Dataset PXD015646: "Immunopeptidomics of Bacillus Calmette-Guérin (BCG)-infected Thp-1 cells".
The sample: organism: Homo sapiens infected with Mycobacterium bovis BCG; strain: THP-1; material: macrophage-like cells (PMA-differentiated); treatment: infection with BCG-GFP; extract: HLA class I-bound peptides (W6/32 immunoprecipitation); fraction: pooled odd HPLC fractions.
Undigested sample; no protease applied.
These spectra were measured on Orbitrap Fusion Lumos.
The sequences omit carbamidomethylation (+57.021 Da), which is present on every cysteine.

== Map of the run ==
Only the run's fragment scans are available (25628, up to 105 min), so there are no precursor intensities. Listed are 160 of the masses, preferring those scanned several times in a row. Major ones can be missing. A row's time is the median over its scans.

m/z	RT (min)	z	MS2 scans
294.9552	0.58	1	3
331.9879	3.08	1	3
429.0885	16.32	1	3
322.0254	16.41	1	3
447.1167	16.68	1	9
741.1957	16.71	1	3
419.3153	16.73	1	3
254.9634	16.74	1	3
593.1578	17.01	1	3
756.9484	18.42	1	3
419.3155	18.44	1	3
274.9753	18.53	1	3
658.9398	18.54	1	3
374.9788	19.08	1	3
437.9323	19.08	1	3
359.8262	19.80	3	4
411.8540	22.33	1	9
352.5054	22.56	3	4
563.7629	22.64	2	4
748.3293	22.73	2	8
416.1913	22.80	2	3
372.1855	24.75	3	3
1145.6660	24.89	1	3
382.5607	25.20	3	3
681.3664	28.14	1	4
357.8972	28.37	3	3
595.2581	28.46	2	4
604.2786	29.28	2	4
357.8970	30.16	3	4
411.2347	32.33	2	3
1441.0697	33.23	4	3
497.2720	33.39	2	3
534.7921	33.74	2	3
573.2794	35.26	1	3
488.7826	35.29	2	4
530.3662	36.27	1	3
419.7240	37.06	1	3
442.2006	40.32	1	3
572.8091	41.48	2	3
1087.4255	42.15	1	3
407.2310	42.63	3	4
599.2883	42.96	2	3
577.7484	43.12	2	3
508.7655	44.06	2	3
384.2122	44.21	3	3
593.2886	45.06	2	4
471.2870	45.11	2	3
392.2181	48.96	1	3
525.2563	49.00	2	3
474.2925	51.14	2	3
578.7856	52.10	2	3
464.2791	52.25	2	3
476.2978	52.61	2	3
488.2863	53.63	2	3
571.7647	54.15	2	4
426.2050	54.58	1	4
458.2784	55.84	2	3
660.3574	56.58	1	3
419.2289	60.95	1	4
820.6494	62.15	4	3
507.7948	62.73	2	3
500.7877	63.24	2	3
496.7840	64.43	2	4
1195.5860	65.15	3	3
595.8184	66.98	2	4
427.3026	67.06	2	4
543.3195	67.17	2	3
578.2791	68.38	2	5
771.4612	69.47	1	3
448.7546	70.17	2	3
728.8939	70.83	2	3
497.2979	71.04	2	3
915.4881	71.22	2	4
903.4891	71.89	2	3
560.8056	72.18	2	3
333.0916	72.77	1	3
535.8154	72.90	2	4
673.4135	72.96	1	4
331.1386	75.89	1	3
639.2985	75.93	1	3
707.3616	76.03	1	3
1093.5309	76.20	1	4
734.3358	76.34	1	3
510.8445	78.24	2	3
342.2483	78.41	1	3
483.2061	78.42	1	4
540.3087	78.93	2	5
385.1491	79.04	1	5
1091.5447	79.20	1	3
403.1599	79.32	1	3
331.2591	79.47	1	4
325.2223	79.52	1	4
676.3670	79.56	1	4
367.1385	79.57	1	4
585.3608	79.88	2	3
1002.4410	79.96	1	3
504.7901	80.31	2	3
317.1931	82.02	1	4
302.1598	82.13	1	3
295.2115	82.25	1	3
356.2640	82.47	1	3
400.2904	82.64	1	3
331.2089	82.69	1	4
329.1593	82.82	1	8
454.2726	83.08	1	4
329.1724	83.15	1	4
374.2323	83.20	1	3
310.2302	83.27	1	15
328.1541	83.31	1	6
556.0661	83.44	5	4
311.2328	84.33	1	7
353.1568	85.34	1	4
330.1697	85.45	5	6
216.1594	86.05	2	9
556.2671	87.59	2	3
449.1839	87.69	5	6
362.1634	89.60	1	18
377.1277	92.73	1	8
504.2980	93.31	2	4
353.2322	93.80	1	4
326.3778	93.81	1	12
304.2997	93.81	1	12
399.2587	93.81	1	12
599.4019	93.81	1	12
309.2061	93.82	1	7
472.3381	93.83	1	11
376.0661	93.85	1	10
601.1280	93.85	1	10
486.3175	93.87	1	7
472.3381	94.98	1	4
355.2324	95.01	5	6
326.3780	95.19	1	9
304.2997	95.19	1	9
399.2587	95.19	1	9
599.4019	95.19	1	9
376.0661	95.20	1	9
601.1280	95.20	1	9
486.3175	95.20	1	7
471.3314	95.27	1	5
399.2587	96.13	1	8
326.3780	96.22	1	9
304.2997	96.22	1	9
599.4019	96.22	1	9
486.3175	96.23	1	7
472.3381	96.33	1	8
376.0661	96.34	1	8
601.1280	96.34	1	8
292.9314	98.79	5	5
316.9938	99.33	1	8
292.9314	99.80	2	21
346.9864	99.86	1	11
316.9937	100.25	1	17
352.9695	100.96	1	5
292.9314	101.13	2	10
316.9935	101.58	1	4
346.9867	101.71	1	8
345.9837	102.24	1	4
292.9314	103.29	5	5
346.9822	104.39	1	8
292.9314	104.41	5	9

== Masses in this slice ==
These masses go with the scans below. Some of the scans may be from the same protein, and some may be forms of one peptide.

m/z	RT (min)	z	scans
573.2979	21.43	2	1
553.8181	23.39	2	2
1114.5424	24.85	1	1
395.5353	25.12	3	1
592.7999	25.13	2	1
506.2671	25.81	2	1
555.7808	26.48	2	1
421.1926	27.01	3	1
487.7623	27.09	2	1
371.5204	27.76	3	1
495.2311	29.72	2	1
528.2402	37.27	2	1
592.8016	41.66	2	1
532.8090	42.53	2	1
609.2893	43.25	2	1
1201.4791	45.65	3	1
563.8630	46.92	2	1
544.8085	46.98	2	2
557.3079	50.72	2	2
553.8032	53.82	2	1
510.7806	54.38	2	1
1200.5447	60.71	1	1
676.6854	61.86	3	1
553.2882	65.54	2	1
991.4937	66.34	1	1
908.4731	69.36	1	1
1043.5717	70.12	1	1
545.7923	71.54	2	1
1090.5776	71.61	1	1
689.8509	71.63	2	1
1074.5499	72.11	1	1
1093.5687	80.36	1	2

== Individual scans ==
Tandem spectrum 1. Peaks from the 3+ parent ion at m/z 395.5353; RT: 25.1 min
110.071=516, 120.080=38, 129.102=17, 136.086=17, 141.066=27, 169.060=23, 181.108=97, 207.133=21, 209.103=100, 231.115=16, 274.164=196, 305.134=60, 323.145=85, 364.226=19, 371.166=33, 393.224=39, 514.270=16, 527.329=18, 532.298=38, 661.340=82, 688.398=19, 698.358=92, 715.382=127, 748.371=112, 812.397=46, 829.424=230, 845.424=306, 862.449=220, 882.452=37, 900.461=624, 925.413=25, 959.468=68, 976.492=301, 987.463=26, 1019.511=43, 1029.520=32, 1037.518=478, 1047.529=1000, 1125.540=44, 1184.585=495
Match: HANPSERARF, confident
Peak annotations:
110.071: imm(H)
120.080: imm(F)
181.108: a2
209.103: b2
305.134: b3-H2O
323.145: b3
393.224: y3
532.298: y4-NH3
661.340: y5-NH3
748.371: y6-NH3
845.424: y7-NH3
862.449: y7
959.468: y8-NH3
976.492: y8
1019.511: b9
1029.520: y9-H2O
1047.529: y9
1184.585: p

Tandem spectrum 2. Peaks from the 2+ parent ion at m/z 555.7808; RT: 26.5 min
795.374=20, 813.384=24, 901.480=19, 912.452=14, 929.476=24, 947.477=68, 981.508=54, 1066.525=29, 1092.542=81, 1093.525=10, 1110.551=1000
Match: EGRRETTVY, probable
Peak annotations:
813.384: b7-NH3
901.480: a8
912.452: b8-NH3
929.476: b8
981.508: y8
1110.551: p

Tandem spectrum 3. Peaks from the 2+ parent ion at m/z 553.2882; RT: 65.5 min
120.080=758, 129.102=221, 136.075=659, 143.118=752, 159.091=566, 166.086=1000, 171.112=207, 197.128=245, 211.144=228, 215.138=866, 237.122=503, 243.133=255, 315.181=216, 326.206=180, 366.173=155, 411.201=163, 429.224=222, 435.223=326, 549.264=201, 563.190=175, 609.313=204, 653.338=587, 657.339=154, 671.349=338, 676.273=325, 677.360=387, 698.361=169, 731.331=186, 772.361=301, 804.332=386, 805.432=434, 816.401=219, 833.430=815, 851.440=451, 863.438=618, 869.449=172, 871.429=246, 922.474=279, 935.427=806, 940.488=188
Match: ELWKNPTAF, confident
Peak annotations:
120.080: imm(F)
159.091: imm(W)
166.086: y1
215.138: a2
237.122: y2
243.133: b2
315.181: int WK
411.201: b3-H2O
429.224: int WKN
435.223: y4
549.264: y5
653.338: b5-H2O
671.349: b5
677.360: y6
851.440: b7-H2O
863.438: y7
869.449: b7
922.474: b8-H2O
940.488: b8

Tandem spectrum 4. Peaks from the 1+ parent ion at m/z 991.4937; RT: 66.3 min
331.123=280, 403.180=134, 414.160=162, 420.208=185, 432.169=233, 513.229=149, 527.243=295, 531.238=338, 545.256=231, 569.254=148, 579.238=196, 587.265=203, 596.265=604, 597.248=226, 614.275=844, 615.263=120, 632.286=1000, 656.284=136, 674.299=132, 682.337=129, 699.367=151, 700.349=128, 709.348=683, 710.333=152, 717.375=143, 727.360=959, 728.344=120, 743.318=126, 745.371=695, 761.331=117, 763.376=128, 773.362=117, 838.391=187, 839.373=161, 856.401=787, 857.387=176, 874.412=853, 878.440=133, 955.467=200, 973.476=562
Match: SLSDQTLEV, confident
Peak annotations:
331.123: int SDQ
403.180: b4
432.169: int SDQT
513.229: b5-H2O
531.238: b5
614.275: b6-H2O
615.263: b6-NH3
632.286: b6
717.375: a7
727.360: b7-H2O
728.344: b7-NH3
745.371: b7
773.362: y7-H2O
856.401: b8-H2O
857.387: b8-NH3
874.412: b8
973.476: p-H2O

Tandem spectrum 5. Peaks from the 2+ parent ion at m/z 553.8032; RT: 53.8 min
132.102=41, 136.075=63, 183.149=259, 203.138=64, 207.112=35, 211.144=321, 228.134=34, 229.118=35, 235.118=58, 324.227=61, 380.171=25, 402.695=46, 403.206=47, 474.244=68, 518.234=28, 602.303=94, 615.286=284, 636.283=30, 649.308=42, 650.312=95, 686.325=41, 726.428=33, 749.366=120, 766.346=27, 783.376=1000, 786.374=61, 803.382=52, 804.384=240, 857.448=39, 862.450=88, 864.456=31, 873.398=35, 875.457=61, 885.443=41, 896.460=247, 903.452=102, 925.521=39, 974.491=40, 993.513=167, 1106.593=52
Match: LPLPAPHAQY, confident
Peak annotations:
136.075: imm(Y)
183.149: a2
211.144: b2
235.118: int PH
324.227: b3
403.206: int PAPH
474.244: int PAPHA
518.234: y4
602.303: int PAPHAQ
615.286: y5
686.325: y6
726.428: b7
766.346: y7-NH3
783.376: y7
896.460: y8
925.521: b9
993.513: y9
1106.593: p

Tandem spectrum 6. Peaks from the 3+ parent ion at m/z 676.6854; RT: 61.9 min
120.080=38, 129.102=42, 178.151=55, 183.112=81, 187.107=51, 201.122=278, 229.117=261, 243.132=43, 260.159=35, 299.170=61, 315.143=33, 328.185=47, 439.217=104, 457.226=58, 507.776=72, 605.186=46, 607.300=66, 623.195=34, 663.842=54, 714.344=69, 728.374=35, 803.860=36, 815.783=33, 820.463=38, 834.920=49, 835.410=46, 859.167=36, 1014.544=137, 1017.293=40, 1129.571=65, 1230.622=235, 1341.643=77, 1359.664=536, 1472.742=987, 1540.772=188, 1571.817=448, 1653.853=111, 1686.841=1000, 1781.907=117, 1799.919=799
Match: EVIDVLETDGHFREKLQ, confident
Peak annotations:
120.080: imm(F)
201.122: a2
229.117: b2
243.132: y2-NH3
260.159: y2
328.185: int VID
439.217: b4-H2O
457.226: b4
507.776: y8 2+
607.300: y10-NH3 2+
820.463: y6
834.920: y14-H2O 2+
835.410: y14-NH3 2+
1014.544: y8
1129.571: y9
1230.622: y10
1341.643: y11-H2O
1359.664: y11
1472.742: y12
1571.817: y13
1686.841: y14
1781.907: y15-H2O
1799.919: y15

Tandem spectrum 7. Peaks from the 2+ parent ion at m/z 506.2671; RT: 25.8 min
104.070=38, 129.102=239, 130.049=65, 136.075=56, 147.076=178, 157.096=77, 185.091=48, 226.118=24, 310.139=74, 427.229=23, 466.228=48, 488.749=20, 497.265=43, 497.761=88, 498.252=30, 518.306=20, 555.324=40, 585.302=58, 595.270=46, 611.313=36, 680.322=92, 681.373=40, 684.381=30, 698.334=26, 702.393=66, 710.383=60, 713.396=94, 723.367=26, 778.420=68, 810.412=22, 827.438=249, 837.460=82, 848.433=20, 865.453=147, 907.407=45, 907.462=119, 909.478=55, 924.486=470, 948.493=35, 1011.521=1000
Match: SPNKKFYQ, confident
Peak annotations:
130.049: y1-NH3
136.075: imm(Y)
147.076: y1
157.096: a2
185.091: b2
310.139: y2
427.229: b4
518.306: int NKKF
555.324: b5
585.302: y4
684.381: b6-H2O
702.393: b6
713.396: y5
778.420: int PNKKFY
810.412: y6-NH3
827.438: y6
837.460: a7
848.433: b7-NH3
865.453: b7
907.462: y7-NH3
924.486: y7
1011.521: p

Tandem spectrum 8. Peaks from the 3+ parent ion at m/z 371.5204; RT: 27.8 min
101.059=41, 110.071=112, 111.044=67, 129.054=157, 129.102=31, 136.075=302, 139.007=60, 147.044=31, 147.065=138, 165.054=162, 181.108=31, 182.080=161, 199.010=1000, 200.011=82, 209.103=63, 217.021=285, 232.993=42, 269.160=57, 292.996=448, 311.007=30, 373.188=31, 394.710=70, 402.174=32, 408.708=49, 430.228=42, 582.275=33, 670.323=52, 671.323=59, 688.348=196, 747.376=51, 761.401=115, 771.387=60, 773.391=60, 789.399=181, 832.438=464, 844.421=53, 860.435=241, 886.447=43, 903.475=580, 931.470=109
Match: RPYRDTAAY, confident
Peak annotations:
136.075: imm(Y)
182.080: y1
671.323: b5-NH3
688.348: b5
761.401: a6
771.387: b6-H2O
789.399: b6
832.438: a7
860.435: b7
903.475: a8
931.470: b8

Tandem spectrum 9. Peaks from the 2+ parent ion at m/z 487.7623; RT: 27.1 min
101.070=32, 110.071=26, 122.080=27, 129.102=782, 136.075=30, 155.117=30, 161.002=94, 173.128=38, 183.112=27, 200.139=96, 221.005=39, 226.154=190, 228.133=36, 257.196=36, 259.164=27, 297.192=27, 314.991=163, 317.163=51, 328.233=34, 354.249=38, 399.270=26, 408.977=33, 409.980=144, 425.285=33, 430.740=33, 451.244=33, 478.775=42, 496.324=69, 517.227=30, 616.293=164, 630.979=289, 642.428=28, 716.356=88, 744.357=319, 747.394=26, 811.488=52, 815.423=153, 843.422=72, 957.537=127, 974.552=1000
Match: GAVNHHQVL, probable
Peak annotations:
101.070: a2
110.071: imm(H)
200.139: a3
228.133: b3
616.293: b6
716.356: a7
744.357: b7
747.394: y6
815.423: a8
843.422: b8

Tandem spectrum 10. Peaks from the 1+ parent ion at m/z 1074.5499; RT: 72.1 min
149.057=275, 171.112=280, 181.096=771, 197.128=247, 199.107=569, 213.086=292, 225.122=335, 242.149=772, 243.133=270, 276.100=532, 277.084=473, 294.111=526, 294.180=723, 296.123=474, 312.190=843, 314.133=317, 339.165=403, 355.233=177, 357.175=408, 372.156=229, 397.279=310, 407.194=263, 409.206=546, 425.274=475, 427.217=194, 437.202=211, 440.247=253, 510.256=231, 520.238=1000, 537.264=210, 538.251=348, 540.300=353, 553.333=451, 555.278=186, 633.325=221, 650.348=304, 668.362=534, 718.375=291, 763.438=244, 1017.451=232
Match: QLDPTLLQM[Oxidation], confident
Peak annotations:
242.149: b2
276.100: y2-H2O
294.111: y2
294.180: int PTL-H2O
296.123: int DPT-H2O
312.190: int PTL
314.133: int DPT
355.233: int LLQ
357.175: b3
407.194: y3
425.274: int PTLL
427.217: int LDPT
437.202: b4-NH3
537.264: b5-H2O
538.251: b5-NH3
553.333: int PTLLQ
555.278: b5
650.348: b6-H2O
668.362: b6
718.375: y6
763.438: b7-H2O

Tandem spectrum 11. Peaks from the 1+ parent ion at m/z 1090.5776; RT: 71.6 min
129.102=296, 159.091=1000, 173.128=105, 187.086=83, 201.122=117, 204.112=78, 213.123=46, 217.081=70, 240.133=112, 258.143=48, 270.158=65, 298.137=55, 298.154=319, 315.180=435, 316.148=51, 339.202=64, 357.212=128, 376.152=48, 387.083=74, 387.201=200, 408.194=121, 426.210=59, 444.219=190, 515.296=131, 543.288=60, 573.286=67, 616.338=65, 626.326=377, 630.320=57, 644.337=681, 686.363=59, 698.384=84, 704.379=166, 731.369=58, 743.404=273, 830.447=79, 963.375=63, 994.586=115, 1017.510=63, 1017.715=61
Match: SLWKEVSEL, confident
Peak annotations:
159.091: imm(W)
173.128: a2
201.122: b2
217.081: int SE
240.133: int KE-H2O
258.143: int KE
298.137: int EVS-H2O
315.180: int WK
316.148: int EVS
339.202: int KEV-H2O
357.212: int KEV
387.201: b3
426.210: int WKE-H2O
444.219: int WKE
515.296: b4
543.288: int WKEV
616.338: a5
626.326: b5-H2O
644.337: b5
686.363: y6-H2O
704.379: y6
743.404: b6

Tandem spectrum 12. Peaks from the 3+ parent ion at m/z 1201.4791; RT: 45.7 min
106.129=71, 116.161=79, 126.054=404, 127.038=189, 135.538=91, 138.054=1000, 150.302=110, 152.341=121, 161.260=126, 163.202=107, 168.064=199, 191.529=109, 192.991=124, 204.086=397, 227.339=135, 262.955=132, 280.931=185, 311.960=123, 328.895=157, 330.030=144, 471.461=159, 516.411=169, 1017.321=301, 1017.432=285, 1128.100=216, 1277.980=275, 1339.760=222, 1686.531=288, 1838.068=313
Match: unidentified

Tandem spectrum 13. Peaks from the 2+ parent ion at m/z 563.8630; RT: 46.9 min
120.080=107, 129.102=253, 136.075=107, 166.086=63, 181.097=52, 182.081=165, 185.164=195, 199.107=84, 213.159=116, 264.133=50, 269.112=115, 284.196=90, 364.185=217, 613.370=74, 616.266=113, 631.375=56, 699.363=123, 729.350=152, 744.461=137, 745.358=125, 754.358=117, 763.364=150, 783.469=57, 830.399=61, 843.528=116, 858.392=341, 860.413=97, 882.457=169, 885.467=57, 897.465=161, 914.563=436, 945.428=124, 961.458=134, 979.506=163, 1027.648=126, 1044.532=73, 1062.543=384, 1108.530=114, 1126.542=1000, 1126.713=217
Match: VLAVLKNEKL, confident
Peak annotations:
185.164: a2
213.159: b2
284.196: b3
613.370: y5-H2O
631.375: y5
744.461: y6
843.528: y7
914.563: y8
1027.648: y9
1126.713: p
Probably mixed in: M[Oxidation]PKMKMPTF [z=2] - y1 166.086, y3 364.185, y6 754.358, b6 763.364, b7 860.413, y7 882.457, b8 961.458, y8 979.506

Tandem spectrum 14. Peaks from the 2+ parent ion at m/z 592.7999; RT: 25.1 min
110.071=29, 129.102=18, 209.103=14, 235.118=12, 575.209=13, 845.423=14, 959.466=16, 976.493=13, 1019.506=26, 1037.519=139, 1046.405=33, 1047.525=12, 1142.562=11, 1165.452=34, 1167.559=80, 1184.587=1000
The same neutral mass as scan 1, in a different charge state and at about the same time. Shared peaks include scan 1's b2, b9, y8 and y9.
Match: HANPSERARF, probable
Peak annotations:
110.071: imm(H)
209.103: b2
845.423: y7-NH3
959.466: y8-NH3
976.493: y8
1019.506: b9
1047.525: y9
1184.587: p

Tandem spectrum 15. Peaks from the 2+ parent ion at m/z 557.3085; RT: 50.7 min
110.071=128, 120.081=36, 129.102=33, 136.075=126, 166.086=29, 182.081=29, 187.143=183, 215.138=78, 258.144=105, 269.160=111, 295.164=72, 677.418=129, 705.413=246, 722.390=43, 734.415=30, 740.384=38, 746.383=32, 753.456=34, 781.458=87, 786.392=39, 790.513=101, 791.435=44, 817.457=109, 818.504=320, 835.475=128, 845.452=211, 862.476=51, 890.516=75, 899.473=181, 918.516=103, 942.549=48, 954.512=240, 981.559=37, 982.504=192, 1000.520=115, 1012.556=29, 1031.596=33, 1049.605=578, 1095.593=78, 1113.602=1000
Match: TLLDRM[Oxidation]VHL, confident
Peak annotations:
110.071: imm(H)
187.143: a2
215.138: b2
269.160: y2
722.390: y6-CH4SO
746.383: b6
781.458: b7-CH4SO
786.392: y6
817.457: a7
835.475: y7-CH4SO
845.452: b7
899.473: y7
918.516: b8-CH4SO
954.512: a8
982.504: b8
1012.556: y8
1113.602: p

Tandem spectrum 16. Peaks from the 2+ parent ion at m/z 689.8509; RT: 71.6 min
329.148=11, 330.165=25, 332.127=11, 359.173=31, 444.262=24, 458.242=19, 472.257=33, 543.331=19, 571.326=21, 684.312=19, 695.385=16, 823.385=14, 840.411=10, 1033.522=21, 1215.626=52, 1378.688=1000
Match: [Gln->pyro-Glu]-QGRLMDRPIFY, probable
Peak annotations:
329.148: y2
684.312: b6
695.385: y5
823.385: b7-NH3
840.411: b7
1033.522: b9-NH3
1378.688: p

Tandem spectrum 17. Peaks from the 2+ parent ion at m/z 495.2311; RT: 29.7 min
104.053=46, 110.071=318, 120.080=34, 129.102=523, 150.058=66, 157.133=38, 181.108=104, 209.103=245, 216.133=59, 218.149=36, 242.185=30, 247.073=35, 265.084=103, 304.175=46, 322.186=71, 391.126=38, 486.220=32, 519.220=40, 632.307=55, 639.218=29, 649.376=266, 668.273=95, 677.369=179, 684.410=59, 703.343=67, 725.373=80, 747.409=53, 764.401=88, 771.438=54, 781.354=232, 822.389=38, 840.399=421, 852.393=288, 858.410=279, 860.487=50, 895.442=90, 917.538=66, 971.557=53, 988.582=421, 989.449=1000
Match: HAIKSGMDM, confident
Peak annotations:
104.053: imm(M)
110.071: imm(H)
150.058: y1
181.108: a2
209.103: b2
247.073: y2-H2O
265.084: y2
304.175: b3-H2O
322.186: b3
391.126: int SGMD
486.220: p-H2O 2+
668.273: y6
725.373: b7
781.354: y7
822.389: b8-H2O
840.399: b8
852.393: y8
989.449: p

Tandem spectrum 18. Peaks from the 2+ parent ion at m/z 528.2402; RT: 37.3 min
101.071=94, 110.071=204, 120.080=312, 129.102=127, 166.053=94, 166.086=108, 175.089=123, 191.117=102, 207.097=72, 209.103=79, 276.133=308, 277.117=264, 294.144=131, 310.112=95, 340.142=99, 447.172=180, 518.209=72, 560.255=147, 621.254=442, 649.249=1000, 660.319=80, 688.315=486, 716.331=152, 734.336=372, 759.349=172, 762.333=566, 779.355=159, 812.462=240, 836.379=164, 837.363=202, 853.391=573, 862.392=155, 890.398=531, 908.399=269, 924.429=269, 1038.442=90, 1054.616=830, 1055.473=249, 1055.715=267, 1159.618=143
Match: MAHDGHIQF, confident
Peak annotations:
101.071: imm(Q)
110.071: imm(H)
120.080: imm(F)
166.086: y1
175.089: a2
209.103: int AH
276.133: y2-H2O
277.117: y2-NH3
294.144: y2
310.112: int HDG
340.142: b3
447.172: int HDGH
621.254: a6
649.249: b6
716.331: y6
734.336: a7
762.333: b7
853.391: y7
862.392: a8
890.398: b8
924.429: y8
1055.473: p

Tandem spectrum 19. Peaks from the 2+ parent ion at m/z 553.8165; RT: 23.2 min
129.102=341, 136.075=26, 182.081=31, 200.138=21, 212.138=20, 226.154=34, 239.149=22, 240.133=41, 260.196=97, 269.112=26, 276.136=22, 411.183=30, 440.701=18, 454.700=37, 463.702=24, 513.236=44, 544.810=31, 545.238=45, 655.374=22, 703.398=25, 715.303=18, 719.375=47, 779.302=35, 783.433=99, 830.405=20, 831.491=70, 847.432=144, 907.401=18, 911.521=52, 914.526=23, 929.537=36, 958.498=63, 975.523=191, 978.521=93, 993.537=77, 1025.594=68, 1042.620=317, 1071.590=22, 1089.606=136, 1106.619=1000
Match: KM[Oxidation]KDTVQKL, confident
Peak annotations:
212.138: b2-CH4SO
260.196: y2
276.136: b2
544.810: p-H2O 2+
655.374: b6-CH4SO
703.398: y6
719.375: b6
783.433: b7-CH4SO
830.405: b7-NH3
831.491: y7
847.432: b7
911.521: b8-CH4SO
914.526: y8-CH4SO
958.498: b8-NH3
975.523: b8
978.521: y8
1106.619: p

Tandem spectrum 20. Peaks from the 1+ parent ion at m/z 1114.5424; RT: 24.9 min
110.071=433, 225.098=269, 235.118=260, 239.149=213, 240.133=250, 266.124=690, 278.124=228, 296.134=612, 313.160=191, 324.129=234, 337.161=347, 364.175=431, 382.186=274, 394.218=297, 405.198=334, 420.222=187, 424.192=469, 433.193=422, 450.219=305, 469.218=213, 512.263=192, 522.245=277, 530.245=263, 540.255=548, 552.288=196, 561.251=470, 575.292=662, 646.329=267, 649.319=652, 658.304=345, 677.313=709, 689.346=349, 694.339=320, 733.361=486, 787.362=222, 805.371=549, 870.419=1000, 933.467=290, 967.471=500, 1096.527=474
Match: FPHSAHQKY, confident
Peak annotations:
110.071: imm(H)
225.098: int HS
235.118: int PH
266.124: int HQ
278.124: int HSA-H2O
296.134: int HSA
337.161: int AHQ
382.186: b3
394.218: int HQK
420.222: y3-H2O
424.192: int SAHQ
433.193: int HSAH
469.218: b4
512.263: a5
522.245: b5-H2O
530.245: int PHSAH
540.255: b5
575.292: y4
646.329: y5
649.319: a6
658.304: int PHSAHQ
677.313: b6
733.361: y6
787.362: b7-H2O
805.371: b7
870.419: y7
933.467: b8
967.471: y8
1096.527: p-H2O

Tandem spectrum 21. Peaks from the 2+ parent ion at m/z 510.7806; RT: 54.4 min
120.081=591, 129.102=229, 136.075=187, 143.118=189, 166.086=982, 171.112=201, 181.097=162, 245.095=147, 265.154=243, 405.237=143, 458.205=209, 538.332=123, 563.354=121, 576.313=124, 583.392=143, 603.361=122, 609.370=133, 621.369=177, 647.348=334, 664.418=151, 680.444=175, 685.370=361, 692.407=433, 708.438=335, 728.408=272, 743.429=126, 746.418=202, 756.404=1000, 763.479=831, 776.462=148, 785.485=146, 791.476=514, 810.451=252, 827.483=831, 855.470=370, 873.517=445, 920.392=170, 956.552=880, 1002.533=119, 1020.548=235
Match: M[Oxidation]PNVKVAVF, confident
Peak annotations:
120.081: imm(F)
166.086: y1
181.097: b2-CH4SO
245.095: b2
265.154: y2
458.205: b4
538.332: int PNVKV
563.354: y5
609.370: int PNVKVA
621.369: b6-CH4SO
685.370: b6
692.407: b7-CH4SO
728.408: a7
756.404: b7
776.462: y7
791.476: b8-CH4SO
827.483: a8
855.470: b8
873.517: y8
1020.548: p

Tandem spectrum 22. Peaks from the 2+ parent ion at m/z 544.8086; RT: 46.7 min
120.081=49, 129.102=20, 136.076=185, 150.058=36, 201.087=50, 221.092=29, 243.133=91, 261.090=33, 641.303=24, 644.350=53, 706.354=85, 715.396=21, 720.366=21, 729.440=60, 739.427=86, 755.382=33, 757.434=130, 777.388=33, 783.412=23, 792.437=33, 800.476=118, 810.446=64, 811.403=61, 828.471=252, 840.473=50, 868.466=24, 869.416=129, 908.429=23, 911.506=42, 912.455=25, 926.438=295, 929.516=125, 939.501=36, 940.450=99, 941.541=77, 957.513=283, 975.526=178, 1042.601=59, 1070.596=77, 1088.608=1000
Match: FPRDKLAEL, confident
Peak annotations:
120.081: imm(F)
243.133: y2-H2O
644.350: b5
729.440: a6
739.427: b6-H2O
757.434: b6
800.476: a7
828.471: b7
929.516: a8
939.501: b8-H2O
941.541: y8
957.513: b8
1088.608: p
Probably mixed in: YGYTRVAEM [z=2] - y1 150.058, b2 221.092, b5 641.303, y6 706.354, b7 811.403, y7 869.416, y8 926.438, b8 940.450

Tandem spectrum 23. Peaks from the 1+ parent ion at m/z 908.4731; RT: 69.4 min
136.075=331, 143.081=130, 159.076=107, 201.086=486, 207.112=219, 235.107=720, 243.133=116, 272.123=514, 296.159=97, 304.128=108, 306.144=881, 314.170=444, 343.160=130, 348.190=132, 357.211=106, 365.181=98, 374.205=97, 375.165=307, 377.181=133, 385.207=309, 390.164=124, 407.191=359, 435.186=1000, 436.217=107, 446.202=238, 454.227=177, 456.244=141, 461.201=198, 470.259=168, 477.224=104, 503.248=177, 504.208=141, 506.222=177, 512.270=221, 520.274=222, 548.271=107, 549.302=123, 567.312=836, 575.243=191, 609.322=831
Match: YAAEIASAL, probable
Peak annotations:
136.075: imm(Y)
207.112: a2
235.107: b2
272.123: int AAE
296.159: int AEI-H2O
306.144: b3
314.170: int AEI
385.207: int AAEI
407.191: a4
435.186: b4
520.274: a5
548.271: b5

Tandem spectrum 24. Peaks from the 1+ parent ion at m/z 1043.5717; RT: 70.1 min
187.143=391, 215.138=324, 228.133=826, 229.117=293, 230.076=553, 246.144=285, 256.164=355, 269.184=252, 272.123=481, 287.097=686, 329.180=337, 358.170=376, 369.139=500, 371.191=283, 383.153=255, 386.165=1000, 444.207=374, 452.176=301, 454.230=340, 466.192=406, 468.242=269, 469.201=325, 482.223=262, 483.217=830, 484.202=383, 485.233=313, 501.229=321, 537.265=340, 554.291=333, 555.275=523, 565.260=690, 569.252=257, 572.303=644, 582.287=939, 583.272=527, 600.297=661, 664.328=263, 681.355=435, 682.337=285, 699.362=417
Match: TLNDGVVVQV, confident
Peak annotations:
187.143: a2
215.138: b2
228.133: y2-H2O
246.144: y2
256.164: int GVV
272.123: int DGV
287.097: int NDG
329.180: b3
371.191: int DGVV
386.165: int NDGV
444.207: b4
483.217: b5-H2O
484.202: b5-NH3
501.229: b5
572.303: a6
582.287: b6-H2O
583.272: b6-NH3
600.297: b6
681.355: b7-H2O
682.337: b7-NH3
699.362: b7

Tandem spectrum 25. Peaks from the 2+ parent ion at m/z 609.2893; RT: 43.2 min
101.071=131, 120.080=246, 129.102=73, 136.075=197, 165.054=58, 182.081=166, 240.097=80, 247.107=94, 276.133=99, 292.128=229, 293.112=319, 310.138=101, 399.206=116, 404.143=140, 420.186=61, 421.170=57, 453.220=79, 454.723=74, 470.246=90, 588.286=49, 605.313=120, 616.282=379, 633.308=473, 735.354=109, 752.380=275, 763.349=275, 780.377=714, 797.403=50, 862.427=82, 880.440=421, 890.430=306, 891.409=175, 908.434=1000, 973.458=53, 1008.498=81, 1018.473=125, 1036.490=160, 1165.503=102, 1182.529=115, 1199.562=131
Match: QNRAYFQQY, confident
Peak annotations:
101.071: a1
120.080: imm(F)
136.075: imm(Y)
182.081: y1
276.133: int FQ
292.128: y2-H2O
293.112: y2-NH3
310.138: y2
399.206: b3
420.186: y3-H2O
421.170: y3-NH3
453.220: b4-NH3
454.723: b7 2+
470.246: b4
605.313: a5
616.282: b5-NH3
633.308: b5
752.380: a6
763.349: b6-NH3
780.377: b6
880.440: a7
890.430: b7-H2O
891.409: b7-NH3
908.434: b7
1008.498: a8
1018.473: b8-H2O
1036.490: b8

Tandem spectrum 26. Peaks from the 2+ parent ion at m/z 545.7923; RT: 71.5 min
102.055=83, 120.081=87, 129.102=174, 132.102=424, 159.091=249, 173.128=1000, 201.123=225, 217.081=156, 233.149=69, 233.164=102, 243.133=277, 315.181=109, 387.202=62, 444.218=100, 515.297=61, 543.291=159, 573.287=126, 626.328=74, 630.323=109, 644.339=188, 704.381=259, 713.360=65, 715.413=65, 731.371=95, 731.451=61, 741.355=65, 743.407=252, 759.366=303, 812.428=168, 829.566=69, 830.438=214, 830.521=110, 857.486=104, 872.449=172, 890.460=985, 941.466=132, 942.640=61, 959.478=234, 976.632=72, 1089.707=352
Same neutral mass as scan 11, in a different charge state and at about the same time. The peaks in common include that scan's b2, b3, b4, b5, b6 and y6.
Match: SLWKEVSEL, confident
Peak annotations:
102.055: imm(E)
132.102: y1
159.091: imm(W)
173.128: a2
201.123: b2
217.081: int SE
243.133: y2-H2O
315.181: int WK
387.202: b3
515.297: b4
543.291: int WKEV
626.328: b5-H2O
644.339: b5
704.381: y6
715.413: a6
743.407: b6
812.428: b7-H2O
830.438: b7
872.449: y7-H2O
890.460: y7
941.466: b8-H2O
959.478: b8

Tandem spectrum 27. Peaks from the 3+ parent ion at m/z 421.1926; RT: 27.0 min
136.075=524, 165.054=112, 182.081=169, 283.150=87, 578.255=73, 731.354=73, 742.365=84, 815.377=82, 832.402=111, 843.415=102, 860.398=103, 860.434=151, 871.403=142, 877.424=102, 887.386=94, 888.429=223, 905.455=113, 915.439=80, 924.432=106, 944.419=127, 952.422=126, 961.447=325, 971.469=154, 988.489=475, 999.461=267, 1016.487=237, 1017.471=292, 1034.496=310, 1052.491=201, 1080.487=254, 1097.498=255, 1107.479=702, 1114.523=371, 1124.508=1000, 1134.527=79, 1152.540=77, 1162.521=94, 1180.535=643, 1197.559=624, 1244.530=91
Match: M[Oxidation]ARYEREQY, confident
Peak annotations:
136.075: imm(Y)
182.081: y1
578.255: y4-NH3
887.386: y6
888.429: b7-CH4SO
924.432: a7
952.422: b7
1016.487: b8-CH4SO
1052.491: a8
1080.487: b8
1097.498: y8-NH3
1114.523: y8

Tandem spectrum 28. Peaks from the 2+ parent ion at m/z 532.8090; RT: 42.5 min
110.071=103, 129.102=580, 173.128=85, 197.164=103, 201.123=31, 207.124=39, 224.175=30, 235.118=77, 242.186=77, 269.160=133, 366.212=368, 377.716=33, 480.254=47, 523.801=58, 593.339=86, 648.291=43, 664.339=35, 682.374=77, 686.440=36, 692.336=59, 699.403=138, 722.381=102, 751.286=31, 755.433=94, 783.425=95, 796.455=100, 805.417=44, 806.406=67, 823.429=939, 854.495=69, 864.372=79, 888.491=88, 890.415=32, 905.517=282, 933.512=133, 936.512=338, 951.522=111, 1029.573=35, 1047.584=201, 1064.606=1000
Match: KITELNPHL, confident
Peak annotations:
110.071: imm(H)
207.124: int PH-CO
224.175: b2-H2O
235.118: int PH
242.186: b2
269.160: y2
366.212: y3
480.254: y4
523.801: p-H2O 2+
593.339: y5
682.374: b6-NH3
699.403: b6
722.381: y6
796.455: b7
805.417: y7-H2O
806.406: y7-NH3
823.429: y7
905.517: a8
933.512: b8
936.512: y8
1064.606: p

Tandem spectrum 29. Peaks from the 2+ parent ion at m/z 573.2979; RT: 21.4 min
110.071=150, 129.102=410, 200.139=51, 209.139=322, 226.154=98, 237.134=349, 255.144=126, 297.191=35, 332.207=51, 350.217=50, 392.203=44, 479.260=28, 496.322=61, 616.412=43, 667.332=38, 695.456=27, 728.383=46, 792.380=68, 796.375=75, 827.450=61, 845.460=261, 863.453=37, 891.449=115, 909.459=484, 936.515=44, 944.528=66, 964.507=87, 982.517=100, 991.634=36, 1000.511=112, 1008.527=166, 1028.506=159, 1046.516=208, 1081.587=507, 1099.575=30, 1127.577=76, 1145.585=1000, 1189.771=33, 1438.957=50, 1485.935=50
Match: HVIEKM[Oxidation]HHV, confident
Peak annotations:
110.071: imm(H)
209.139: a2
237.134: b2
255.144: y2
332.207: b3-H2O
350.217: b3
392.203: y3
479.260: b4
667.332: y5
796.375: y6
827.450: b7-CH4SO
845.460: y7-CH4SO
863.453: a7
891.449: b7
909.459: y7
944.528: y8-CH4SO
964.507: b8-CH4SO
1000.511: a8
1008.527: y8
1028.506: b8
1145.585: p

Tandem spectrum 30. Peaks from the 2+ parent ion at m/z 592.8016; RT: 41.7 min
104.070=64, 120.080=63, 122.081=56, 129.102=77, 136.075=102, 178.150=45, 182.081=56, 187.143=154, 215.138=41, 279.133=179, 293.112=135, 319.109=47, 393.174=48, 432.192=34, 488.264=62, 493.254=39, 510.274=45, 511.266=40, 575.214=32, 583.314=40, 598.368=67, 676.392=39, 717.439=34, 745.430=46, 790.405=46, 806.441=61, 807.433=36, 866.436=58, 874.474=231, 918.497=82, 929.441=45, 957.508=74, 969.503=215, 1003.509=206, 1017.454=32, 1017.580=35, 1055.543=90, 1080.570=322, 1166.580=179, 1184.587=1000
Match: ELRAKFEEY, confident
Peak annotations:
120.080: imm(F)
136.075: imm(Y)
182.081: y1
215.138: a2
293.112: y2-H2O
493.254: b8-H2O 2+
598.368: b5
717.439: a6
745.430: b6
874.474: b7
1003.509: b8
1055.543: y8
1184.587: p

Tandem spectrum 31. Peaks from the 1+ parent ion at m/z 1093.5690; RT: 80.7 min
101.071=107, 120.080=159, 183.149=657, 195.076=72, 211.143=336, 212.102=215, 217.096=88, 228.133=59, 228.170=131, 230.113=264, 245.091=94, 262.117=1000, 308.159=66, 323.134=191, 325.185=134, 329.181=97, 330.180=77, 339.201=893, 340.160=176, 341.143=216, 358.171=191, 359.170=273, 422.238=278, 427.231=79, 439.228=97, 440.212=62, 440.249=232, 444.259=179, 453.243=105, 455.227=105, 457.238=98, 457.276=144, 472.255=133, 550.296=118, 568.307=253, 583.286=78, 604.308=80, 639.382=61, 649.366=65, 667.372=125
Match: FNPIQTQVF, probable
Peak annotations:
101.071: imm(Q)
120.080: imm(F)
262.117: b2
325.185: int NPI
329.181: int TQV
339.201: int PIQ
340.160: int QTQ-H2O
358.171: int QTQ
359.170: b3
440.249: int PIQT
444.259: a4
453.243: int NPIQ
455.227: b4-NH3
457.238: int QTQV
472.255: b4
568.307: int PIQTQ
583.286: b5-NH3
604.308: y5-H2O

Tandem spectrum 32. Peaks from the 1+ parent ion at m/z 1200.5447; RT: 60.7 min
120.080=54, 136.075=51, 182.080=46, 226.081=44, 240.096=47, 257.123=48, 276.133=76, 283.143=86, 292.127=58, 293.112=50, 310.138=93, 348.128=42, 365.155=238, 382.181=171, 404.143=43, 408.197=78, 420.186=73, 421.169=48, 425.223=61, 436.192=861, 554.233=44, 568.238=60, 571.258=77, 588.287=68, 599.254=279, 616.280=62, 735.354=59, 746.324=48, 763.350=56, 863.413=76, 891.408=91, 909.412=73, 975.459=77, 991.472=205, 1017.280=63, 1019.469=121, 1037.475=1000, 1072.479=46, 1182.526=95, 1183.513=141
Compared with scan 25, the neutral mass is about 17.03 Da lighter. Shared peaks include that scan's y1 and y2. Moved by the same mass: scan 25's b3 to 382.181, b5 to 616.280, b6 to 763.350, b7 to 891.408, b8 to 1019.469.
Match: [Gln->pyro-Glu]-QNRAYFQQY, confident
Peak annotations:
120.080: imm(F)
136.075: imm(Y)
182.080: y1
226.081: b2
257.123: int QQ
276.133: int FQ
292.127: y2-H2O
310.138: y2
382.181: b3
420.186: y3-H2O
436.192: b4-NH3
568.238: y4-NH3
588.287: a5
599.254: b5-NH3
616.280: b5
735.354: a6
746.324: b6-NH3
763.350: b6
863.413: a7
891.408: b7
975.459: y7
991.472: a8
1019.469: b8
1072.479: y8-NH3
1182.526: p-H2O
1183.513: p-NH3

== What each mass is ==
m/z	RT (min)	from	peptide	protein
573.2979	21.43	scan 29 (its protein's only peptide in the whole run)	HVIEKM[Oxidation]HHV	IFIH1 (rests on one peptide)
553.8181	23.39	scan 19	KM[Oxidation]KDTVQKL	NUF2
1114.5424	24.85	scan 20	FPHSAHQKY	RPL14
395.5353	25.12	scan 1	HANPSERARF	COPB1
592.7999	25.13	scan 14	HANPSERARF	COPB1
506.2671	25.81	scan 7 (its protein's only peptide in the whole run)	SPNKKFYQ	HADHA (rests on one peptide)
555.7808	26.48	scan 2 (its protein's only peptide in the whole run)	EGRRETTVY	SURF2 (rests on one peptide)
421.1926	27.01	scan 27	M[Oxidation]ARYEREQY	RBM4B (or a close relative)
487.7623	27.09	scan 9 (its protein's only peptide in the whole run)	GAVNHHQVL	TSPAN31 (rests on one peptide)
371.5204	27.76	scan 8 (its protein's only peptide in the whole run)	RPYRDTAAY	FMC1 (rests on one peptide)
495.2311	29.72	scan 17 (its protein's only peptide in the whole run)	HAIKSGMDM	MTR (rests on one peptide)
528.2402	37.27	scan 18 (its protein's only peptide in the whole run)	MAHDGHIQF	ZSWIM6 (rests on one peptide)
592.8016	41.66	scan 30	ELRAKFEEY	RBM4B (or a close relative)
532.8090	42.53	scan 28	KITELNPHL	BMI1 (or a close relative)
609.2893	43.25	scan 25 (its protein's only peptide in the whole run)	QNRAYFQQY	GFUS (rests on one peptide)
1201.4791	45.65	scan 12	unassigned	-
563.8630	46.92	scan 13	VLAVLKNEKL	SNRNP200
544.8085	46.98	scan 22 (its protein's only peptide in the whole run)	FPRDKLAEL	SIRT6 (rests on one peptide)
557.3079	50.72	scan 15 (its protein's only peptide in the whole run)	TLLDRM[Oxidation]VHL	NELFCD (rests on one peptide)
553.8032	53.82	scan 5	LPLPAPHAQY	HELZ
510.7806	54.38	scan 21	M[Oxidation]PNVKVAVF	DDX39B
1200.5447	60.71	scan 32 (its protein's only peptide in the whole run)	[Gln->pyro-Glu]-QNRAYFQQY	GFUS (rests on one peptide)
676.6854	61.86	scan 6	EVIDVLETDGHFREKLQ	NUCB1
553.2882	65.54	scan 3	ELWKNPTAF	UBE2C
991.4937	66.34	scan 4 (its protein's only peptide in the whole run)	SLSDQTLEV	CEP41 (rests on one peptide)
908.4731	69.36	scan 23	YAAEIASAL	SGK1 (or a close relative)
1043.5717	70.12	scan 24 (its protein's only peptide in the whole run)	TLNDGVVVQV	G3BP1 (rests on one peptide)
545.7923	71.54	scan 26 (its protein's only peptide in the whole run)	SLWKEVSEL	HSF2 (rests on one peptide)
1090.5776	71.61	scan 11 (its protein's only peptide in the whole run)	SLWKEVSEL	HSF2 (rests on one peptide)
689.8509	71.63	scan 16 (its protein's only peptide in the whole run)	[Gln->pyro-Glu]-QGRLMDRPIFY	GALNS (rests on one peptide)
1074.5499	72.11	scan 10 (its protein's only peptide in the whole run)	QLDPTLLQM[Oxidation]	CTCF (rests on one peptide)
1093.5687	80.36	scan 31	FNPIQTQVF	SNRNP200

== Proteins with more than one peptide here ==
- Scans 13 and 31: 2 peptides of U5 small nuclear ribonucleoprotein 200 kDa helicase (SNRNP200, O75643, Homo sapiens). These scans cover residues 139-148 and 1328-1336 of its 2136 residues.
- Scans 27 and 30: 2 peptides of RNA-binding protein 4B (RBM4B, Q9BQ04, Homo sapiens). These scans cover residues 93-101 and 342-350 of its 359 residues. Each could also come from a close relative.